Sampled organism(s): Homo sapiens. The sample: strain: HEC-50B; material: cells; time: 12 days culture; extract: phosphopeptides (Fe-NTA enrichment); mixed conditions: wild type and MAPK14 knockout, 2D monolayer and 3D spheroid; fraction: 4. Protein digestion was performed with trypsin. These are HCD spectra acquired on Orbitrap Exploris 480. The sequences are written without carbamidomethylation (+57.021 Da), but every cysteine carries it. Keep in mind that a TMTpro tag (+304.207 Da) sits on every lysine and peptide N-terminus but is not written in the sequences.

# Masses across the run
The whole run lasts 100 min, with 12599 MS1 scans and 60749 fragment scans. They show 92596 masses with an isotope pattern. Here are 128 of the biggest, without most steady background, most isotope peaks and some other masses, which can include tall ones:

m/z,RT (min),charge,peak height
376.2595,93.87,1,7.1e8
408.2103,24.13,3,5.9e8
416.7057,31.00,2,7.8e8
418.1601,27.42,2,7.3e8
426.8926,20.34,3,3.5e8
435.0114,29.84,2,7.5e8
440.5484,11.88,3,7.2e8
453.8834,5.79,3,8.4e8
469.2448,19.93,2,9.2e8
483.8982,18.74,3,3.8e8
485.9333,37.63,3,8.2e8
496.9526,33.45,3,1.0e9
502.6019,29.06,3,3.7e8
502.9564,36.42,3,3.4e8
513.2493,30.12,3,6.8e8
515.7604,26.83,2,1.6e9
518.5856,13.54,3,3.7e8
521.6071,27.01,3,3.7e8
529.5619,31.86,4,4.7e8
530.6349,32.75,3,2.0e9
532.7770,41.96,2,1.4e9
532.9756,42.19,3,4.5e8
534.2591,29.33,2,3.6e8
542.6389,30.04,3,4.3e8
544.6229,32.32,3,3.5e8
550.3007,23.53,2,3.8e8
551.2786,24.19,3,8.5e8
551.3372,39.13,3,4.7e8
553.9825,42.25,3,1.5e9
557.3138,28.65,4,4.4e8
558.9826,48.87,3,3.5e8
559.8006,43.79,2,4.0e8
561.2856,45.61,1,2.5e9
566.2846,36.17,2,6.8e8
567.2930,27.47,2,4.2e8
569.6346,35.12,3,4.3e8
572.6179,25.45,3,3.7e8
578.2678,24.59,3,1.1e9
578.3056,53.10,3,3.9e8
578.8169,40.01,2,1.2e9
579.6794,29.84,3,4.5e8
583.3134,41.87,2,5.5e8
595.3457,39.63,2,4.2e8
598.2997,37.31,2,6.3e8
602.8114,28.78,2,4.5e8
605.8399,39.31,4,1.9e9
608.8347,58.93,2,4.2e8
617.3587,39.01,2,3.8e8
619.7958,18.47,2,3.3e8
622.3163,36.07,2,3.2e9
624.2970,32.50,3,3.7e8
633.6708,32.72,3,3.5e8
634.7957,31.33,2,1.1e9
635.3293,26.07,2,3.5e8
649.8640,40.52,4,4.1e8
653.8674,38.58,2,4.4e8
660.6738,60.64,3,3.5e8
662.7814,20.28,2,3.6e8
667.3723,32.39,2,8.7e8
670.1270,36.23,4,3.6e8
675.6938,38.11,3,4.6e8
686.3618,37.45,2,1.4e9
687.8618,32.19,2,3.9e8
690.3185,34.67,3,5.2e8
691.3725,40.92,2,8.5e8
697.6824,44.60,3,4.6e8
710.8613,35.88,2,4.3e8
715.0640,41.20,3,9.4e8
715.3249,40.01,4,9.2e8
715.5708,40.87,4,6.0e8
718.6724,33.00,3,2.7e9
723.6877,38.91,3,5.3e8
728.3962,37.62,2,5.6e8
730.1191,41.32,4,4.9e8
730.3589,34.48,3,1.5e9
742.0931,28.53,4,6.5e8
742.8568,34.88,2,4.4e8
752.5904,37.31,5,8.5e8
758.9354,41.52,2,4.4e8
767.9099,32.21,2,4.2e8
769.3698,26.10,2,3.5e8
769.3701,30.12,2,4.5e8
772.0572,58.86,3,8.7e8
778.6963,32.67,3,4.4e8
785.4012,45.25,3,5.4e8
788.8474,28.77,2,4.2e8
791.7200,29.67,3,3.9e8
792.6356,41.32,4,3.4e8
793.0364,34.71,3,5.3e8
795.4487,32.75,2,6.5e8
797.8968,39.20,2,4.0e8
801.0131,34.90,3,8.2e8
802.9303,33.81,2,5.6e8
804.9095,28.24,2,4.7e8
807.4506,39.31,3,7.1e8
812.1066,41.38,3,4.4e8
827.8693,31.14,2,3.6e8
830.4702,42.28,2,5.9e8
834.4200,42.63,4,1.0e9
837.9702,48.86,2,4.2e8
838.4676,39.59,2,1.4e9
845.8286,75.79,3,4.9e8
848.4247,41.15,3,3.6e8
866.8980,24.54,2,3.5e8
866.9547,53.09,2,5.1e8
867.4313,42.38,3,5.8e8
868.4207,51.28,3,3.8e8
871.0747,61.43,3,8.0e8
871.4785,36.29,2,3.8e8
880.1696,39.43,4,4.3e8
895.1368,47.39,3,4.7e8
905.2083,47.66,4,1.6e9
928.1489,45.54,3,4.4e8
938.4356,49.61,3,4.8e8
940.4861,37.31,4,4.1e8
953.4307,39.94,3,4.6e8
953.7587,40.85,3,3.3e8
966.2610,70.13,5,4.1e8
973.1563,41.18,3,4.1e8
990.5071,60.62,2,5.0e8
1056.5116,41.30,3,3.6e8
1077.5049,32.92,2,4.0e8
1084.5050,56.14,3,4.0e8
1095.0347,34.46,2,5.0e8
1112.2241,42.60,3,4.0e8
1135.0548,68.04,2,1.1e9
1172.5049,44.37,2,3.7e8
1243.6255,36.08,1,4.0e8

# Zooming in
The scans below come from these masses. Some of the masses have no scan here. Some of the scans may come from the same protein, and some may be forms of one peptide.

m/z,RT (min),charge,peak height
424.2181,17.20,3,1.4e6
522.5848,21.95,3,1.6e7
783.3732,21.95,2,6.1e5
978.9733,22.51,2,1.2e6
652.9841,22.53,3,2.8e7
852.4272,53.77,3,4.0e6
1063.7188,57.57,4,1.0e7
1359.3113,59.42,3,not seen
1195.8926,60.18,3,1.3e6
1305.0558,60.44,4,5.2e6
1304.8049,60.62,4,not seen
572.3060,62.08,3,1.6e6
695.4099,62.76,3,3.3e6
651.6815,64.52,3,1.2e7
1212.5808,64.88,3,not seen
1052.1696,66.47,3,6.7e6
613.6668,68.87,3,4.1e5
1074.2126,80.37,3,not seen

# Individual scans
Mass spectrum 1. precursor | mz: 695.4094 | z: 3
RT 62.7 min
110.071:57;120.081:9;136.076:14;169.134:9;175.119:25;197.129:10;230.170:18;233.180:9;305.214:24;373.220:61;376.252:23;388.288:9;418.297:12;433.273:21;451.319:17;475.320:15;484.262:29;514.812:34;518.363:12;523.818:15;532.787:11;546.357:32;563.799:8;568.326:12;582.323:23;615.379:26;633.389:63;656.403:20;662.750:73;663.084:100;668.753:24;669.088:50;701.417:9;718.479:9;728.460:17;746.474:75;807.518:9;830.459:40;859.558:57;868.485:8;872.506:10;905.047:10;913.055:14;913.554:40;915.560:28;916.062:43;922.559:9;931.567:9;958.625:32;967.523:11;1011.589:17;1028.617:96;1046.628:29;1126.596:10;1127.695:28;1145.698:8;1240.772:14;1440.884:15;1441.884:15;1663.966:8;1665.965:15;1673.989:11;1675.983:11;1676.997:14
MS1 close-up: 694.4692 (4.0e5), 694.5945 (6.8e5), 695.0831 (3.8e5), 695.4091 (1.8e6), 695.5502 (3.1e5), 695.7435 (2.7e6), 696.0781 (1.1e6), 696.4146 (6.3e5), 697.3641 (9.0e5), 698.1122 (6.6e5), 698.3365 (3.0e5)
Plausible peptides:
1. AGISLIVPGKS(+79.97)PTR 0.99
Protein: Rap1 GTPase-activating protein 1 (RAP1GAP, P47736)
Peak labels:
169.134: internal-VP-CO
175.119: y(1)
197.129: internal-VP
305.214: cleaved tag
373.220: y(3)
376.252: b(1)
433.273: b(2)
514.812: y(7)-H3PO4++
518.363: a(3)
546.357: b(3)
563.799: y(7)++
615.379: b(4)-H2O
633.389: b(4)
662.750: parent-H3PO4+++
663.084: parent-H3PO4+++ isotope
718.479: a(5)
728.460: b(5)-H2O
746.474: b(5)
807.518: b(11)-H3PO4++
859.558: b(6)
931.567: y(6)-H3PO4
958.625: b(7)
1028.617: y(7)-H3PO4
1126.596: y(7)
1127.695: y(8)-H3PO4
1240.772: y(9)-H3PO4
1440.884: y(11)-H3PO4
1441.884: y(11)-H3PO4 isotope

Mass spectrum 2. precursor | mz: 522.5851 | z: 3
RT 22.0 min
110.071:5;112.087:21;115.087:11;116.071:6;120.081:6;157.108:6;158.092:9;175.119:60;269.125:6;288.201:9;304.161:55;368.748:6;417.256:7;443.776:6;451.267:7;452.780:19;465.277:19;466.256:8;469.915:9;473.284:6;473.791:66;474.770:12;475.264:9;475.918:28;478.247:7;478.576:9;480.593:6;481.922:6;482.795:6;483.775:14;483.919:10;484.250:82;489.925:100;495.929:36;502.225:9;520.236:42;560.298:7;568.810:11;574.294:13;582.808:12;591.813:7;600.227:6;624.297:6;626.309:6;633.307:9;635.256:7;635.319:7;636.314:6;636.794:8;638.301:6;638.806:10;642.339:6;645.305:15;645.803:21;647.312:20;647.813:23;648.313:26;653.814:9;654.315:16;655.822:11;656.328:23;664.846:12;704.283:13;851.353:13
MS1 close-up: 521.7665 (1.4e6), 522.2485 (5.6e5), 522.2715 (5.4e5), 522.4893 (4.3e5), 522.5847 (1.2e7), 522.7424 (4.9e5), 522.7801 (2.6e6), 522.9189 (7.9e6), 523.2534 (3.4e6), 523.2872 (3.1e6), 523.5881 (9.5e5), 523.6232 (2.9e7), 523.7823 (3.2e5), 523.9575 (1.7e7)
Plausible peptides:
1. RRFS(+79.97)DSEER 0.99
Protein: NEDD4-binding protein 1 (N4BP1, O75113)
Peak labels:
112.087: R-NH3 immonium
120.081: F immonium
157.108: y(1)-H2O
158.092: y(1)-NH3
175.119: y(1)
304.161: y(2)
417.256: b(4)-H3PO4++
474.770: b(5)-H3PO4++
489.925: parent-H3PO4+++
502.225: y(4)-H2O
520.236: y(4)
582.808: b(7)-H3PO4++
635.256: y(5)
704.283: y(6)-H3PO4
851.353: y(7)-H3PO4

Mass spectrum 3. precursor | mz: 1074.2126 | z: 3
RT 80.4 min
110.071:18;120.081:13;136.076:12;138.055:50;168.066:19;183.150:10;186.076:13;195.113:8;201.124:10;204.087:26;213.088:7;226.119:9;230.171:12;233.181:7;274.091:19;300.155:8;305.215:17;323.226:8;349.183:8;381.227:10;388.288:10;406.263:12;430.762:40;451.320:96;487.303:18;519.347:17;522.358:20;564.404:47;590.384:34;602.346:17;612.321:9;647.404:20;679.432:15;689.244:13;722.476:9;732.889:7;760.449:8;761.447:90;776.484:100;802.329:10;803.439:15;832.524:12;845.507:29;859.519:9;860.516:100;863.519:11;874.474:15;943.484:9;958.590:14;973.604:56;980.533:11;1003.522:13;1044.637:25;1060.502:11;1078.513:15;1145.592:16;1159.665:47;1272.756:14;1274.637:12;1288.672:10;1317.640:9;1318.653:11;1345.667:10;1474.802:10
Plausible peptides:
1. TLAGNVIADLSDSSADSENLS(+79.97)PDIK 0.98
Protein: NEDD4-binding protein 1 (N4BP1, O75113)
Peak labels:
201.124: internal-LS
213.088: internal-PD
300.155: internal-IAD
305.215: cleaved tag
406.263: b(1)
451.320: y(1)
519.347: b(2)
564.404: y(2)
590.384: b(3)
647.404: b(4)
679.432: y(3)
761.447: b(5)
776.484: y(4)
832.524: a(6)
845.507: y(5)-H3PO4
860.516: b(6)
943.484: y(5)
958.590: y(6)-H3PO4
973.604: b(7)
1044.637: b(8)
1159.665: b(9)
1272.756: b(10)
1474.802: b(12)

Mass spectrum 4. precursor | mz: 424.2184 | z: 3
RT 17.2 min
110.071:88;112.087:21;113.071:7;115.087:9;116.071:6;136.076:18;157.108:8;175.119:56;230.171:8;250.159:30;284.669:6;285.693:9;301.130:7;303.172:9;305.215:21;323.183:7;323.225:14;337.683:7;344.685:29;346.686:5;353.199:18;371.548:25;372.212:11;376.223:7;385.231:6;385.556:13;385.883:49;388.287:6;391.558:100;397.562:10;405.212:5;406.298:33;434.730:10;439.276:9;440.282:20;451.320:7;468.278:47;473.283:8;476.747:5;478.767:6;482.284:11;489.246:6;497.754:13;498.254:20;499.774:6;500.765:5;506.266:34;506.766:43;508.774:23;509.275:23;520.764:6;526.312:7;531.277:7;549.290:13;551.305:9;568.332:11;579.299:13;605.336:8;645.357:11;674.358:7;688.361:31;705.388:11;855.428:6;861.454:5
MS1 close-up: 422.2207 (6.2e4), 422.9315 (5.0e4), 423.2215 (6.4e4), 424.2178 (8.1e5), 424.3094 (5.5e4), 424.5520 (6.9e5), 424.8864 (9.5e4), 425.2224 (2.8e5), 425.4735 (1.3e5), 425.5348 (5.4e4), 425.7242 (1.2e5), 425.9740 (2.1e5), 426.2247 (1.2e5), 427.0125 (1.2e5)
Plausible peptides:
1. YHS(+79.97)PARR 0.95
Protein: ELAV-like protein 1 (ELAVL1, Q15717)
Peak labels:
110.071: H immonium
112.087: R-NH3 immonium
136.076: Y immonium
157.108: y(1)-H2O
175.119: y(1)
250.159: y(4)++
284.669: y(5)-H3PO4++
303.172: b(2)++
305.215: cleaved tag
337.683: b(3)-H3PO4++
353.199: y(6)-H3PO4++
385.231: y(3)-NH3
391.558: parent-H3PO4+++
440.282: a(1)
468.278: b(1)
482.284: y(4)-NH3
499.774: b(6)-H3PO4++
568.332: y(5)-H3PO4
605.336: b(2)
674.358: b(3)-H3PO4
705.388: y(6)-H3PO4

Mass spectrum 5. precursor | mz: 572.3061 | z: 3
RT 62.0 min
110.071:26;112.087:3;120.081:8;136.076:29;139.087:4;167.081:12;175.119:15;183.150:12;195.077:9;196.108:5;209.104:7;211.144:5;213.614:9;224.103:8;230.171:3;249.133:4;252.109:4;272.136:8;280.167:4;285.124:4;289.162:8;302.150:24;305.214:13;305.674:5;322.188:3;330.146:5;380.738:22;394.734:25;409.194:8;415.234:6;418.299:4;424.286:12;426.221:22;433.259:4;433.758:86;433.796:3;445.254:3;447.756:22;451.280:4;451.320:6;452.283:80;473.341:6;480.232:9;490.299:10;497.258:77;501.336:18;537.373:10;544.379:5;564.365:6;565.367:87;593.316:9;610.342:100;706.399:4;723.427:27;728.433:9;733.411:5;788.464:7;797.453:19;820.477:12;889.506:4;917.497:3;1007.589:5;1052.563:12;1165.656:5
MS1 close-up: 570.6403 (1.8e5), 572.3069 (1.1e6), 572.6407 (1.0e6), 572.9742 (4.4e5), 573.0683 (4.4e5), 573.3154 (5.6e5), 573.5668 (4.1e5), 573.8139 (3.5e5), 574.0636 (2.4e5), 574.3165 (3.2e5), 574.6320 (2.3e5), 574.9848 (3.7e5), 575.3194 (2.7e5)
Plausible peptides:
1. FIYS(+79.97)PIIAHNR 0.99
Protein: Trafficking protein particle complex subunit 9 (TRAPPC9, Q96Q05)
Peak labels:
110.071: H immonium
112.087: R-NH3 immonium
120.081: F immonium
136.076: Y immonium
175.119: y(1)
183.150: internal-PI-CO
209.104: internal-AH
211.144: internal-PI
213.614: y(3)++
249.133: y(4)++
252.109: internal-HN
272.136: y(2)-NH3
289.162: y(2)
305.214: cleaved tag
305.674: y(5)++
322.188: internal-IAH
409.194: y(3)-NH3
424.286: a(1)
426.221: y(3)
445.254: y(8)-H3PO4++
452.283: b(1)
480.232: y(4)-NH3
497.258: y(4)
537.373: a(2)
565.367: b(2)
593.316: y(5)-NH3
610.342: y(5)
706.399: y(6)-NH3
723.427: y(6)
728.433: b(3)
797.453: b(4)-H3PO4
820.477: y(7)
889.506: y(8)-H3PO4
1007.589: b(6)-H3PO4
1052.563: y(9)-H3PO4
1165.656: y(10)-H3PO4

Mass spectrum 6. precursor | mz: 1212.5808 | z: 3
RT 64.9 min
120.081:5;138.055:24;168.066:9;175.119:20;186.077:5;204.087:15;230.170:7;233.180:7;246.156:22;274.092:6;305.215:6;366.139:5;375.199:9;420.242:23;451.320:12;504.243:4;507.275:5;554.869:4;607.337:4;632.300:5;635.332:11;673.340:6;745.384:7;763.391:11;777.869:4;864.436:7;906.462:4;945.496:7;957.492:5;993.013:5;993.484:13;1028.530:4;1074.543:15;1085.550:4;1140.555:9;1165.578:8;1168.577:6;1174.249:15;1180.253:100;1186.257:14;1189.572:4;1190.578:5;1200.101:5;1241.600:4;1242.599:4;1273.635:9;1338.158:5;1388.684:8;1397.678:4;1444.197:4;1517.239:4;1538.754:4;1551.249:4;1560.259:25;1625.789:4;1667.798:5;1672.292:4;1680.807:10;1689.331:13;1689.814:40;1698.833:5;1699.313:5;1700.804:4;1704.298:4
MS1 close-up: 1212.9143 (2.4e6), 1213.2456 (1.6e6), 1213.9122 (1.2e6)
Plausible peptides:
1. DSQQTEFTQNAATGLNIS(+79.97)RDETVLQEEAR 0.95
2. DSQQTEFTQNAAT(+79.97)GLNISRDETVLQEEAR 0.05
The doubt is over which residue is modified.
Protein: NEDD4-binding protein 1 (N4BP1, O75113)
Peak labels, taking the likeliest candidate:
120.081: F immonium
175.119: y(1)
246.156: y(2)
305.215: cleaved tag
375.199: y(3)
420.242: b(1)
504.243: y(4)
507.275: b(2)
607.337: a(3)
632.300: y(5)
635.332: b(3)
673.340: y(11)++
745.384: y(6)
763.391: b(4)
864.436: b(5)
906.462: y(16)-H3PO4++
945.496: y(8)
993.484: b(6)
1074.543: y(9)
1140.555: b(7)
1189.572: y(10)
1190.578: y(10) isotope
1241.600: b(8)
1242.599: b(8) isotope

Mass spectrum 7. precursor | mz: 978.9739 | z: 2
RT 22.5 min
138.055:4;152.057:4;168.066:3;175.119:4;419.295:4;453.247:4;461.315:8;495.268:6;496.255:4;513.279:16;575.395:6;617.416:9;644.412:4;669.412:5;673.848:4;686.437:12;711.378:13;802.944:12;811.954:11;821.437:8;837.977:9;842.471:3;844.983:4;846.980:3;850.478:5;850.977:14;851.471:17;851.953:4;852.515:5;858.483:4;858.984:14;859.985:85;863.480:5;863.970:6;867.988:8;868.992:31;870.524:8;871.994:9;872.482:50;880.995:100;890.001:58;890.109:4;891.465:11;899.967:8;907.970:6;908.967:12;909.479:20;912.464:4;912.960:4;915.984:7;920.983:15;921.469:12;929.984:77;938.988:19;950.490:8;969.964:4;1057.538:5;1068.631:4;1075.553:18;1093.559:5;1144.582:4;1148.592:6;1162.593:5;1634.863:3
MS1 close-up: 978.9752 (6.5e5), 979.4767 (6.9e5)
Plausible peptides:
1. RRS(+79.97)PS(+79.97)PTPTPGPSR 0.90
2. RRS(+79.97)PSPT(+79.97)PTPGPSR 0.05
The doubt is over which residue is modified.
Protein: Histone H3-like centromeric protein A (CENPA, P49450)
Peak labels, taking the likeliest candidate:
175.119: y(1)
461.315: b(1)
495.268: y(5)-H2O
496.255: y(5)-NH3
513.279: y(5)
617.416: b(2)
673.848: b(9)-H3PO4++
686.437: b(3)-H3PO4
711.378: y(7)
891.465: y(9)-H2O
909.479: y(9)
929.984: parent-H3PO4++
950.490: b(5)-H3PO4
969.964: parent-H2O++
1075.553: y(11)-H3PO4
1148.592: b(7)-H3PO4

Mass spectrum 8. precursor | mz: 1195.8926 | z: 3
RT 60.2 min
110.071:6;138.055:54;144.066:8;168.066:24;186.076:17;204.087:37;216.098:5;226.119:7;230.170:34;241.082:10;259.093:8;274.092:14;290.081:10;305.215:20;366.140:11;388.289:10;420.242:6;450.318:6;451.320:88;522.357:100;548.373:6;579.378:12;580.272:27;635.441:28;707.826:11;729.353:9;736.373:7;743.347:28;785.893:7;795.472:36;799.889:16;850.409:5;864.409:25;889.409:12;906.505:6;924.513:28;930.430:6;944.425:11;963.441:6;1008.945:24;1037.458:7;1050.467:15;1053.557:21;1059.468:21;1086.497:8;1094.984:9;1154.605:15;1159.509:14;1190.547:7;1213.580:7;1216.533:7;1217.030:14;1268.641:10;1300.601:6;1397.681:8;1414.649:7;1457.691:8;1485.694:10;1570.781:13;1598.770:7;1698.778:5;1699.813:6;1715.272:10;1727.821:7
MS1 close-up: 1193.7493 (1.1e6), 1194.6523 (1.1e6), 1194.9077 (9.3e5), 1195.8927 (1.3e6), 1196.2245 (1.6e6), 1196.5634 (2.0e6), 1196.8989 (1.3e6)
Plausible peptides:
1. CDRWSGFSGGAIECETAENTEECIAK 0.99
Protein: Serotransferrin (TF, Q29443, Bos taurus), a common contaminant
Peak labels:
216.098: internal-NT
241.082: internal-EE-H2O
259.093: internal-EE
290.081: internal-EC
305.215: cleaved tag
451.320: y(1)
522.357: y(2)
580.272: b(2)
635.441: y(3)
707.826: b(10)++
736.373: b(3)
743.347: b(11)++
795.472: y(4)
799.889: b(12)++
864.409: b(13)++
906.505: y(5)-H2O
924.513: y(5)
944.425: b(14)++
1008.945: b(15)++
1050.467: b(16)-H2O++
1053.557: y(6)
1059.468: b(16)++
1094.984: b(17)++
1154.605: y(7)
1159.509: b(18)++
1213.580: b(7)
1216.533: b(19)++
1217.030: b(19)++ isotope
1268.641: y(8)
1300.601: b(8)
1397.681: y(9)
1414.649: b(10)
1457.691: a(11)
1485.694: b(11)
1570.781: a(12)
1598.770: b(12)
1699.813: a(13)
1727.821: b(13)

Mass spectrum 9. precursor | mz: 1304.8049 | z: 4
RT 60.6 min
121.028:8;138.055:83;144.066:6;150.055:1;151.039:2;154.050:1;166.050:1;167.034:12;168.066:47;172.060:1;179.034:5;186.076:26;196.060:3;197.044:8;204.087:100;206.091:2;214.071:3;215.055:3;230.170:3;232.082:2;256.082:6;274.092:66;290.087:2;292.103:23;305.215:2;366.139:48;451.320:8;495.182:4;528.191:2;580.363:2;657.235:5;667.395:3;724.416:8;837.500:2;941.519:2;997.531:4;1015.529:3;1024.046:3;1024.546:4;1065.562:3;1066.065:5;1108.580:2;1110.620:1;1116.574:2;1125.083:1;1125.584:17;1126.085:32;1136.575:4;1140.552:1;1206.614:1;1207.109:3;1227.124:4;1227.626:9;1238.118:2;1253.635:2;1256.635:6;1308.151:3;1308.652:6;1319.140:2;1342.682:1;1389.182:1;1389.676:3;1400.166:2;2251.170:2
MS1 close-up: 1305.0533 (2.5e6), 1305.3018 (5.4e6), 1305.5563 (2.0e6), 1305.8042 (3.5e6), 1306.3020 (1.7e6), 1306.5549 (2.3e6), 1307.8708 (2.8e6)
Plausible peptides:
1. NSSLCALCIGSEK with an N-glycan of about 3169 Da, composition not settled 0.90
Protein: Serotransferrin (TF, Q29443, Bos taurus), a common contaminant
Peak labels:
138.055: oxonium HexNAc fragment
144.066: oxonium HexNAc fragment
168.066: oxonium HexNAc-2H2O
186.076: oxonium HexNAc-H2O
204.087: oxonium HexNAc
274.092: oxonium NeuAc-H2O
292.103: oxonium NeuAc
305.215: cleaved tag
366.139: oxonium HexHexNAc
451.320: y(1)
528.191: oxonium Hex2HexNAc
580.363: y(2)
657.235: oxonium HexHexNAcNeuAc
667.395: y(3)
724.416: y(4)
837.500: y(5)
997.531: y(6)
1024.046: Y0++
1024.546: Y0++ isotope
1110.620: y(7)
1125.584: Y1++
1126.085: Y1++ isotope
1227.124: Y2++
1227.626: Y2++ isotope
1308.151: Y3++
1308.652: Y3++ isotope
1389.182: Y4++
1389.676: Y4++ isotope

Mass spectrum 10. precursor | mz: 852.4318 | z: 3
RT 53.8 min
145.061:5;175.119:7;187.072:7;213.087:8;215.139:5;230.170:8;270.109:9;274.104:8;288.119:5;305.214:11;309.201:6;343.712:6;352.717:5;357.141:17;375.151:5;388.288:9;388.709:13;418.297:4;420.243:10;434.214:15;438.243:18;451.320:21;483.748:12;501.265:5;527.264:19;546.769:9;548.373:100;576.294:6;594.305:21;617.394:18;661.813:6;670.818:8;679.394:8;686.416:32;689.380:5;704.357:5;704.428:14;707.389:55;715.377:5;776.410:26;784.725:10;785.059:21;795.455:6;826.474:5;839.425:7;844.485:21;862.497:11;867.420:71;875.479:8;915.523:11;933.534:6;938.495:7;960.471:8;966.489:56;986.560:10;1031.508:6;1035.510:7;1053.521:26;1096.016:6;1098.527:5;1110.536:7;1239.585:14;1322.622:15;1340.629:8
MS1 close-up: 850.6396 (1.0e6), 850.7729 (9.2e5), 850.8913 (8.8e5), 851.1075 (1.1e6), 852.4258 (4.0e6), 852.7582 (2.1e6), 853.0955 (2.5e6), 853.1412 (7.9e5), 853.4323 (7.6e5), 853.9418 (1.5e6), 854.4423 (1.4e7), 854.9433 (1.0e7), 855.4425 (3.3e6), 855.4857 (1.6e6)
Plausible peptides:
1. DSSLCVSGETLAAGTSS(+79.97)PK 0.90
Protein: TATA element modulatory factor (TMF1, P82094)
Peak labels:
145.061: internal-SG
187.072: internal-GE
215.139: internal-TL
270.109: internal-GET-H2O
274.104: internal-SGE
288.119: internal-GET
305.214: cleaved tag
309.201: y(3)-H3PO4++
352.717: y(4)-H3PO4++
375.151: internal-SGET
420.243: b(1)
451.320: y(1)
548.373: y(2)
576.294: b(3)-H2O
594.305: b(3)
617.394: y(3)-H3PO4
679.394: a(4)
689.380: b(4)-H2O
704.428: y(4)-H3PO4
707.389: b(4)
715.377: y(3)
839.425: a(5)
862.497: y(6)-H3PO4
867.420: b(5)
933.534: y(7)-H3PO4
938.495: a(6)
960.471: y(6)
966.489: b(6)
1031.508: y(7)
1035.510: b(7)-H2O
1053.521: b(7)
1110.536: b(8)
1239.585: b(9)
1322.622: b(10)-H2O
1340.629: b(10)

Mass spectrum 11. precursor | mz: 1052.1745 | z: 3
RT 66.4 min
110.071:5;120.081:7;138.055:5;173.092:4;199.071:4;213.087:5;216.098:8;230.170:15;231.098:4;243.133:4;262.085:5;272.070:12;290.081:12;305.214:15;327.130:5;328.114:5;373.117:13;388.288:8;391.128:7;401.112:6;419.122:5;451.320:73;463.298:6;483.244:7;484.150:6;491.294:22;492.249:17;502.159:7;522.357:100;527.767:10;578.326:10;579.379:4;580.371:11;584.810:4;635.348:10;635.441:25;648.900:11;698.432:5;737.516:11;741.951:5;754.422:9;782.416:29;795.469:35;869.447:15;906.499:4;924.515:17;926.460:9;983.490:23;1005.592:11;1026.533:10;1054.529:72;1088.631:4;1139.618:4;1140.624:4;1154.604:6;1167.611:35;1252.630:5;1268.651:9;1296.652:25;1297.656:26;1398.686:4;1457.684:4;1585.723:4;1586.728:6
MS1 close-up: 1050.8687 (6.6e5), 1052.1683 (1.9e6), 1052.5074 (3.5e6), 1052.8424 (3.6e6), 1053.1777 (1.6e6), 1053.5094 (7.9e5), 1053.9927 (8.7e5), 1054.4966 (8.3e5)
Relative to scan 8, the neutral mass is about 431.15 Da lighter. The peaks in common include that scan's y(1), y(2), y(3), y(4), y(5), y(7) and y(8). Moved by the same mass: that scan's b(7) to 782.416 (b(4) here), b(8) to 869.447 (b(5) here), b(10) to 983.490 (b(7) here), b(11) to 1054.529 (b(8) here), b(12) to 1167.611 (b(9) here).
Plausible peptides:
1. WSGFSGGAIECETAENTEECIAK 0.99
Protein: Serotransferrin (TF, Q29443, Bos taurus), a common contaminant
Peak labels:
120.081: F immonium
173.092: internal-TA
213.087: internal-ET-H2O
216.098: internal-NT
231.098: internal-ET
243.133: internal-IE
262.085: internal-EC-CO
272.070: internal-EC-H2O
290.081: internal-EC
305.214: cleaved tag
373.117: internal-CET-H2O
391.128: internal-CET
401.112: internal-ECE-H2O
419.122: internal-ECE
451.320: y(1)
463.298: a(1)
491.294: b(1)
522.357: y(2)
578.326: b(2)
635.348: b(3)
635.441: y(3)
754.422: a(4)
782.416: b(4)
795.469: y(4)
869.447: b(5)
906.499: y(5)-H2O
924.515: y(5)
926.460: b(6)
983.490: b(7)
1026.533: a(8)
1054.529: b(8)
1139.618: a(9)
1140.624: a(9) isotope
1154.604: y(7)
1167.611: b(9)
1268.651: y(8)
1296.652: b(10)
1297.656: b(10) isotope
1585.723: b(12)
1586.728: b(12) isotope

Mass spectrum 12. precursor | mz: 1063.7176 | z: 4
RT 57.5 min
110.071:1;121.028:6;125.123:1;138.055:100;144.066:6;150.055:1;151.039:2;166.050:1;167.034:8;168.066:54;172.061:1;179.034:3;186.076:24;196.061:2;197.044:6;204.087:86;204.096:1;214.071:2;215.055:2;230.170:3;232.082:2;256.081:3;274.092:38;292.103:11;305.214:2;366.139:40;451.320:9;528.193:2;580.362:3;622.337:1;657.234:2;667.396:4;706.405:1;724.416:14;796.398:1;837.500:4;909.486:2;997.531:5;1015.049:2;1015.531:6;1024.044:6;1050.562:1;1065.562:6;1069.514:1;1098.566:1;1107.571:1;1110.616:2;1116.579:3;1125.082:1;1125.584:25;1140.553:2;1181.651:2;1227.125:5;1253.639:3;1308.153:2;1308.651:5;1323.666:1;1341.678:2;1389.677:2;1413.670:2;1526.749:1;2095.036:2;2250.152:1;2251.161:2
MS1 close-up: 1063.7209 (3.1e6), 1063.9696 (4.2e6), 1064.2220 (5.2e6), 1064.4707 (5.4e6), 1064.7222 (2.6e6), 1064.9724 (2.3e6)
Plausible peptides:
1. N(+2204.77)SSLCALCIGSEK 0.90
Protein: Serotransferrin (TF, Q29443, Bos taurus), a common contaminant
Peak labels:
138.055: oxonium HexNAc fragment
144.066: oxonium HexNAc fragment
168.066: oxonium HexNAc-2H2O
186.076: oxonium HexNAc-H2O
204.087: oxonium HexNAc
274.092: oxonium NeuAc-H2O
292.103: oxonium NeuAc
305.214: cleaved tag
366.139: oxonium HexHexNAc
451.320: y(1)
528.193: oxonium Hex2HexNAc
580.362: y(2)
657.234: oxonium HexHexNAcNeuAc
667.396: y(3)
706.405: b(4)
724.416: y(4)
837.500: y(5)
997.531: y(6)
1024.044: Y0++
1050.562: b(7)
1110.616: y(7)
1125.584: Y1++
1181.651: y(8)
1227.125: Y2++
1308.153: Y3++
1308.651: Y3++ isotope
1323.666: b(9)
1341.678: y(9)
2250.152: Y1
2251.161: Y1 isotope

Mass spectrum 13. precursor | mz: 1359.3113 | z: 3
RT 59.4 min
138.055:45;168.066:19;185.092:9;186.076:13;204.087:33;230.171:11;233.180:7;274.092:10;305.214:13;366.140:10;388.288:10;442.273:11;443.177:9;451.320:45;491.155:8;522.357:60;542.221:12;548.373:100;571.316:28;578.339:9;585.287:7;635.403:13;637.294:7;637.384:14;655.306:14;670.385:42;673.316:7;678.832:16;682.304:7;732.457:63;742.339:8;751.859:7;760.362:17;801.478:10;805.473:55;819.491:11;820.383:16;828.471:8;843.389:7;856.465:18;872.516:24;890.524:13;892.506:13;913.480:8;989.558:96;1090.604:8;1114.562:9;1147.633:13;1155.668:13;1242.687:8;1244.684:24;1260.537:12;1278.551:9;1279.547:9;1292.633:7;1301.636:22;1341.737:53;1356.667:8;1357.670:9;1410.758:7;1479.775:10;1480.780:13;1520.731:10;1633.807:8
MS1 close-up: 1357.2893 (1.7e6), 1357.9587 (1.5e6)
Plausible peptides:
1. HEVWGSNQNYICNTDPETDGLSPS(+79.97)VASPSPK via the M+1 peak 0.80
2. HEVWGSNQNYICNTDPETDGLSPSVAS(+79.97)PSPK via the M+1 peak 0.10
3. HEVWGSNQNYICNTDPETDGLS(+79.97)PSVASPSPK via the M+1 peak 0.05
The doubt is over which residue is modified.
Protein: NEDD4-binding protein 1 (N4BP1, O75113)
Peak labels, taking the likeliest candidate:
305.214: cleaved tag
442.273: b(1)
443.177: internal-TDPE
451.320: y(1)
491.155: internal-CNTD
548.373: y(2)
571.316: b(2)
578.339: y(9)-H3PO4++
635.403: y(3)
670.385: b(3)
678.832: b(9)++
732.457: y(4)
751.859: b(10)-NH3++
760.362: b(10)++
801.478: y(5)-H2O
819.491: y(5)
828.471: a(4)
856.465: b(4)
872.516: y(6)-H2O
890.524: y(6)
913.480: b(5)
1114.562: b(7)
1155.668: y(9)-H3PO4
1356.667: b(9)
1357.670: b(9) isotope

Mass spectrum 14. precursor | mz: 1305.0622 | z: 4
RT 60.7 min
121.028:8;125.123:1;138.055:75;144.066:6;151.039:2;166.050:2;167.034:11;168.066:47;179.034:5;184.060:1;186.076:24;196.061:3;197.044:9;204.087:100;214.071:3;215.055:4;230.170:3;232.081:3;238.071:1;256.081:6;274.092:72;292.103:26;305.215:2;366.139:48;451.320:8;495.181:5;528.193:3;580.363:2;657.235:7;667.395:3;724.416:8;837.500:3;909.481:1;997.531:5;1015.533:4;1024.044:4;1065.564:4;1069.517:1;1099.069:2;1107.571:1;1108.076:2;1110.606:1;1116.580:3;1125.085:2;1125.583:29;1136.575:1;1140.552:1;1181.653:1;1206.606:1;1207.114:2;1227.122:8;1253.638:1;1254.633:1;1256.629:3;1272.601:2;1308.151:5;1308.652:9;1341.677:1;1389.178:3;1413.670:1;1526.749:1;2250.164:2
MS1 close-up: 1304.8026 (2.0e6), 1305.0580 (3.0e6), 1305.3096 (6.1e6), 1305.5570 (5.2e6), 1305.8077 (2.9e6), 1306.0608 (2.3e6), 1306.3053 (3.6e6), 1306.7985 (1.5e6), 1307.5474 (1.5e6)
Plausible peptides:
1. NSSLCALCIGSEK plus an N-glycan near 3170 Da; its composition is open 0.90
Protein: Serotransferrin (TF, Q29443, Bos taurus), a common contaminant
Peak labels:
138.055: oxonium HexNAc fragment
144.066: oxonium HexNAc fragment
168.066: oxonium HexNAc-2H2O
186.076: oxonium HexNAc-H2O
204.087: oxonium HexNAc
274.092: oxonium NeuAc-H2O
292.103: oxonium NeuAc
305.215: cleaved tag
366.139: oxonium HexHexNAc
451.320: y(1)
528.193: oxonium Hex2HexNAc
580.363: y(2)
657.235: oxonium HexHexNAcNeuAc
667.395: y(3)
724.416: y(4)
837.500: y(5)
997.531: y(6)
1024.044: Y0++
1110.606: y(7)
1125.583: Y1++
1181.653: y(8)
1227.122: Y2++
1308.151: Y3++
1308.652: Y3++ isotope
1341.677: y(9)
1389.178: Y4++
2250.164: Y1

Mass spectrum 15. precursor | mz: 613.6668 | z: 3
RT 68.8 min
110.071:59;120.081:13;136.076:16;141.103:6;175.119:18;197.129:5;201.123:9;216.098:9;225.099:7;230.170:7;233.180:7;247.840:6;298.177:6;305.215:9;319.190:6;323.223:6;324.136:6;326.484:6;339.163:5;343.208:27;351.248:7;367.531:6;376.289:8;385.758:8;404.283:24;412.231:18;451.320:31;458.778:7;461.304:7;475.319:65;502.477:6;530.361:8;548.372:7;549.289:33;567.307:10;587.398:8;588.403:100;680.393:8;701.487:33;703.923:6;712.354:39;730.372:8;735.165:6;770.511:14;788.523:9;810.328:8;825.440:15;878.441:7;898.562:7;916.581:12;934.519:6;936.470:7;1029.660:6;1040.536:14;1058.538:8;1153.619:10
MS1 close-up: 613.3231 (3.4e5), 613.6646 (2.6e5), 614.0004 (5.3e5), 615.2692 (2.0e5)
Plausible peptides:
1. VALLSQLYHS(+79.97)PAR 0.99
Protein: ELAV-like protein 1 (ELAVL1, Q15717)
Peak labels:
110.071: H immonium
136.076: Y immonium
175.119: y(1)
201.123: internal-LS
216.098: internal-SQ
305.215: cleaved tag
324.136: y(5)++
343.208: y(3)
376.289: a(1)
404.283: b(1)
412.231: y(4)-H3PO4
475.319: b(2)
549.289: y(5)-H3PO4
588.403: b(3)
701.487: b(4)
712.354: y(6)-H3PO4
770.511: b(5)-H2O
788.523: b(5)
810.328: y(6)
825.440: y(7)-H3PO4
898.562: b(6)-H2O
916.581: b(6)
1029.660: b(7)
1040.536: y(9)-H3PO4
1153.619: y(10)-H3PO4

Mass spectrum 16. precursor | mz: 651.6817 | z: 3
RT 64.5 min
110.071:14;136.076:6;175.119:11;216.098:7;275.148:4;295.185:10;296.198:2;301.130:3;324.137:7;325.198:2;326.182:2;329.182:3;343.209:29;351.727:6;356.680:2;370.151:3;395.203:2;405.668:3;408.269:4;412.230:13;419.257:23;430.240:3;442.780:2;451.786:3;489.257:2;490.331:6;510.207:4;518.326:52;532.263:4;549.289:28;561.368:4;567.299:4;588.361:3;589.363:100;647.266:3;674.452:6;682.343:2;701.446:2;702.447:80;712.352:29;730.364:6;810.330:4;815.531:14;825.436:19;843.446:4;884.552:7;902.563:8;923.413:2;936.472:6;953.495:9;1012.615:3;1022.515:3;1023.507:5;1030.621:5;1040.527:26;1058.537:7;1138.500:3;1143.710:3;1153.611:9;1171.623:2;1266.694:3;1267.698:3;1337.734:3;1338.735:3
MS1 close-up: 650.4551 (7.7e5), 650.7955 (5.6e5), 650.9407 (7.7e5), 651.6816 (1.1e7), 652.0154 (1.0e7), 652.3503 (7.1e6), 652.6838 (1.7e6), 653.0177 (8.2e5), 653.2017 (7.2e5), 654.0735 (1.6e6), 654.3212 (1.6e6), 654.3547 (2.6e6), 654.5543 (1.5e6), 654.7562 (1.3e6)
Compared with scan 15, this peptide measures about 114.04 Da heavier. The peaks in common include scan 15's y(1), y(3), y(5)++ and y(6). Shifted by that mass: scan 15's b(1) to 518.326 (b(2) here), b(2) to 589.363 (b(3) here), b(3) to 702.447 (b(4) here), b(4) to 815.531 (b(5) here), b(5) to 902.563 (b(6) here).
Plausible peptides:
1. NVALLSQLYHS(+79.97)PAR 0.99
Protein: ELAV-like protein 1 (ELAVL1, Q15717)
Peak labels:
110.071: H immonium
136.076: Y immonium
175.119: y(1)
216.098: internal-SQ
275.148: y(5)-H3PO4++
301.130: internal-YH
324.137: y(5)++
325.198: y(3)-H2O
326.182: y(3)-NH3
329.182: internal-LSQ
343.209: y(3)
356.680: y(6)-H3PO4++
405.668: y(6)++
412.230: y(4)-H3PO4
419.257: b(1)
490.331: a(2)
510.207: y(4)
518.326: b(2)
549.289: y(5)-H3PO4
561.368: a(3)
589.363: b(3)
647.266: y(5)
674.452: a(4)
702.447: b(4)
712.352: y(6)-H3PO4
810.330: y(6)
815.531: b(5)
825.436: y(7)-H3PO4
884.552: b(6)-H2O
902.563: b(6)
923.413: y(7)
953.495: y(8)-H3PO4
1012.615: b(7)-H2O
1030.621: b(7)
1040.527: y(9)-H3PO4
1138.500: y(9)
1143.710: b(8)
1153.611: y(10)-H3PO4
1266.694: y(11)-H3PO4
1267.698: y(11)-H3PO4 isotope
1337.734: y(12)-H3PO4
1338.735: y(12)-H3PO4 isotope

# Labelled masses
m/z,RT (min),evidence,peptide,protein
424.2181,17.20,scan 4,YHS(+79.97)PARR,ELAVL1
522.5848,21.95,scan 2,RRFS(+79.97)DSEER,N4BP1
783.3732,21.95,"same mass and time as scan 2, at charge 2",RRFS(+79.97)DSEER,N4BP1
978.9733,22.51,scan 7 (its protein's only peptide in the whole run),RRS(+79.97)PS(+79.97)PTPTPGPSR (site uncertain),CENPA (rests on one peptide)
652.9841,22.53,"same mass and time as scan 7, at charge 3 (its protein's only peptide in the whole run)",RRS(+79.97)PS(+79.97)PTPTPGPSR (site uncertain),CENPA (rests on one peptide)
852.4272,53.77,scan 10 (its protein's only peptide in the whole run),DSSLCVSGETLAAGTSS(+79.97)PK,TMF1 (rests on one peptide)
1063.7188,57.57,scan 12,N(+2204.77)SSLCALCIGSEK,"TF of Bos taurus, a contaminant"
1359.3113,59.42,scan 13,HEVWGSNQNYICNTDPETDGLSPS(+79.97)VASPSPK via the M+1 peak (site uncertain),N4BP1
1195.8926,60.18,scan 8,CDRWSGFSGGAIECETAENTEECIAK,"TF of Bos taurus, a contaminant"
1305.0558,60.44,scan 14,NSSLCALCIGSEK carrying about 3170 Da of N-glycan of unsettled composition,"TF of Bos taurus, a contaminant"
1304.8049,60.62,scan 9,NSSLCALCIGSEK plus an N-glycan near 3169 Da; its composition is open,"TF of Bos taurus, a contaminant"
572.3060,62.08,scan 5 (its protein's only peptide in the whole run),FIYS(+79.97)PIIAHNR,TRAPPC9 (rests on one peptide)
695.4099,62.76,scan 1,AGISLIVPGKS(+79.97)PTR,RAP1GAP
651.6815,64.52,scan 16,NVALLSQLYHS(+79.97)PAR,ELAVL1
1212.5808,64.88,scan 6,DSQQTEFTQNAATGLNIS(+79.97)RDETVLQEEAR (site uncertain),N4BP1
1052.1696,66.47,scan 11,WSGFSGGAIECETAENTEECIAK,"TF of Bos taurus, a contaminant"
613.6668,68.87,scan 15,VALLSQLYHS(+79.97)PAR,ELAVL1
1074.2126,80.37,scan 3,TLAGNVIADLSDSSADSENLS(+79.97)PDIK,N4BP1

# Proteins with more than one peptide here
- Scans 2, 3, 6 and 13: 4 peptides of NEDD4-binding protein 1 (N4BP1, O75113). These scans cover residues 209-237, 285-293, 315-339 and 472-502 of its 896 residues.
- Scans 4, 15 and 16: 3 peptides of ELAV-like protein 1 (ELAVL1, Q15717). These scans cover residues 192-206 of its 326 residues.
- Scans 8, 9, 11, 12 and 14: 3 peptides of Serotransferrin (TF, Q29443, Bos taurus), a common contaminant. These scans cover residues 377-402 and 514-526 of its 704 residues.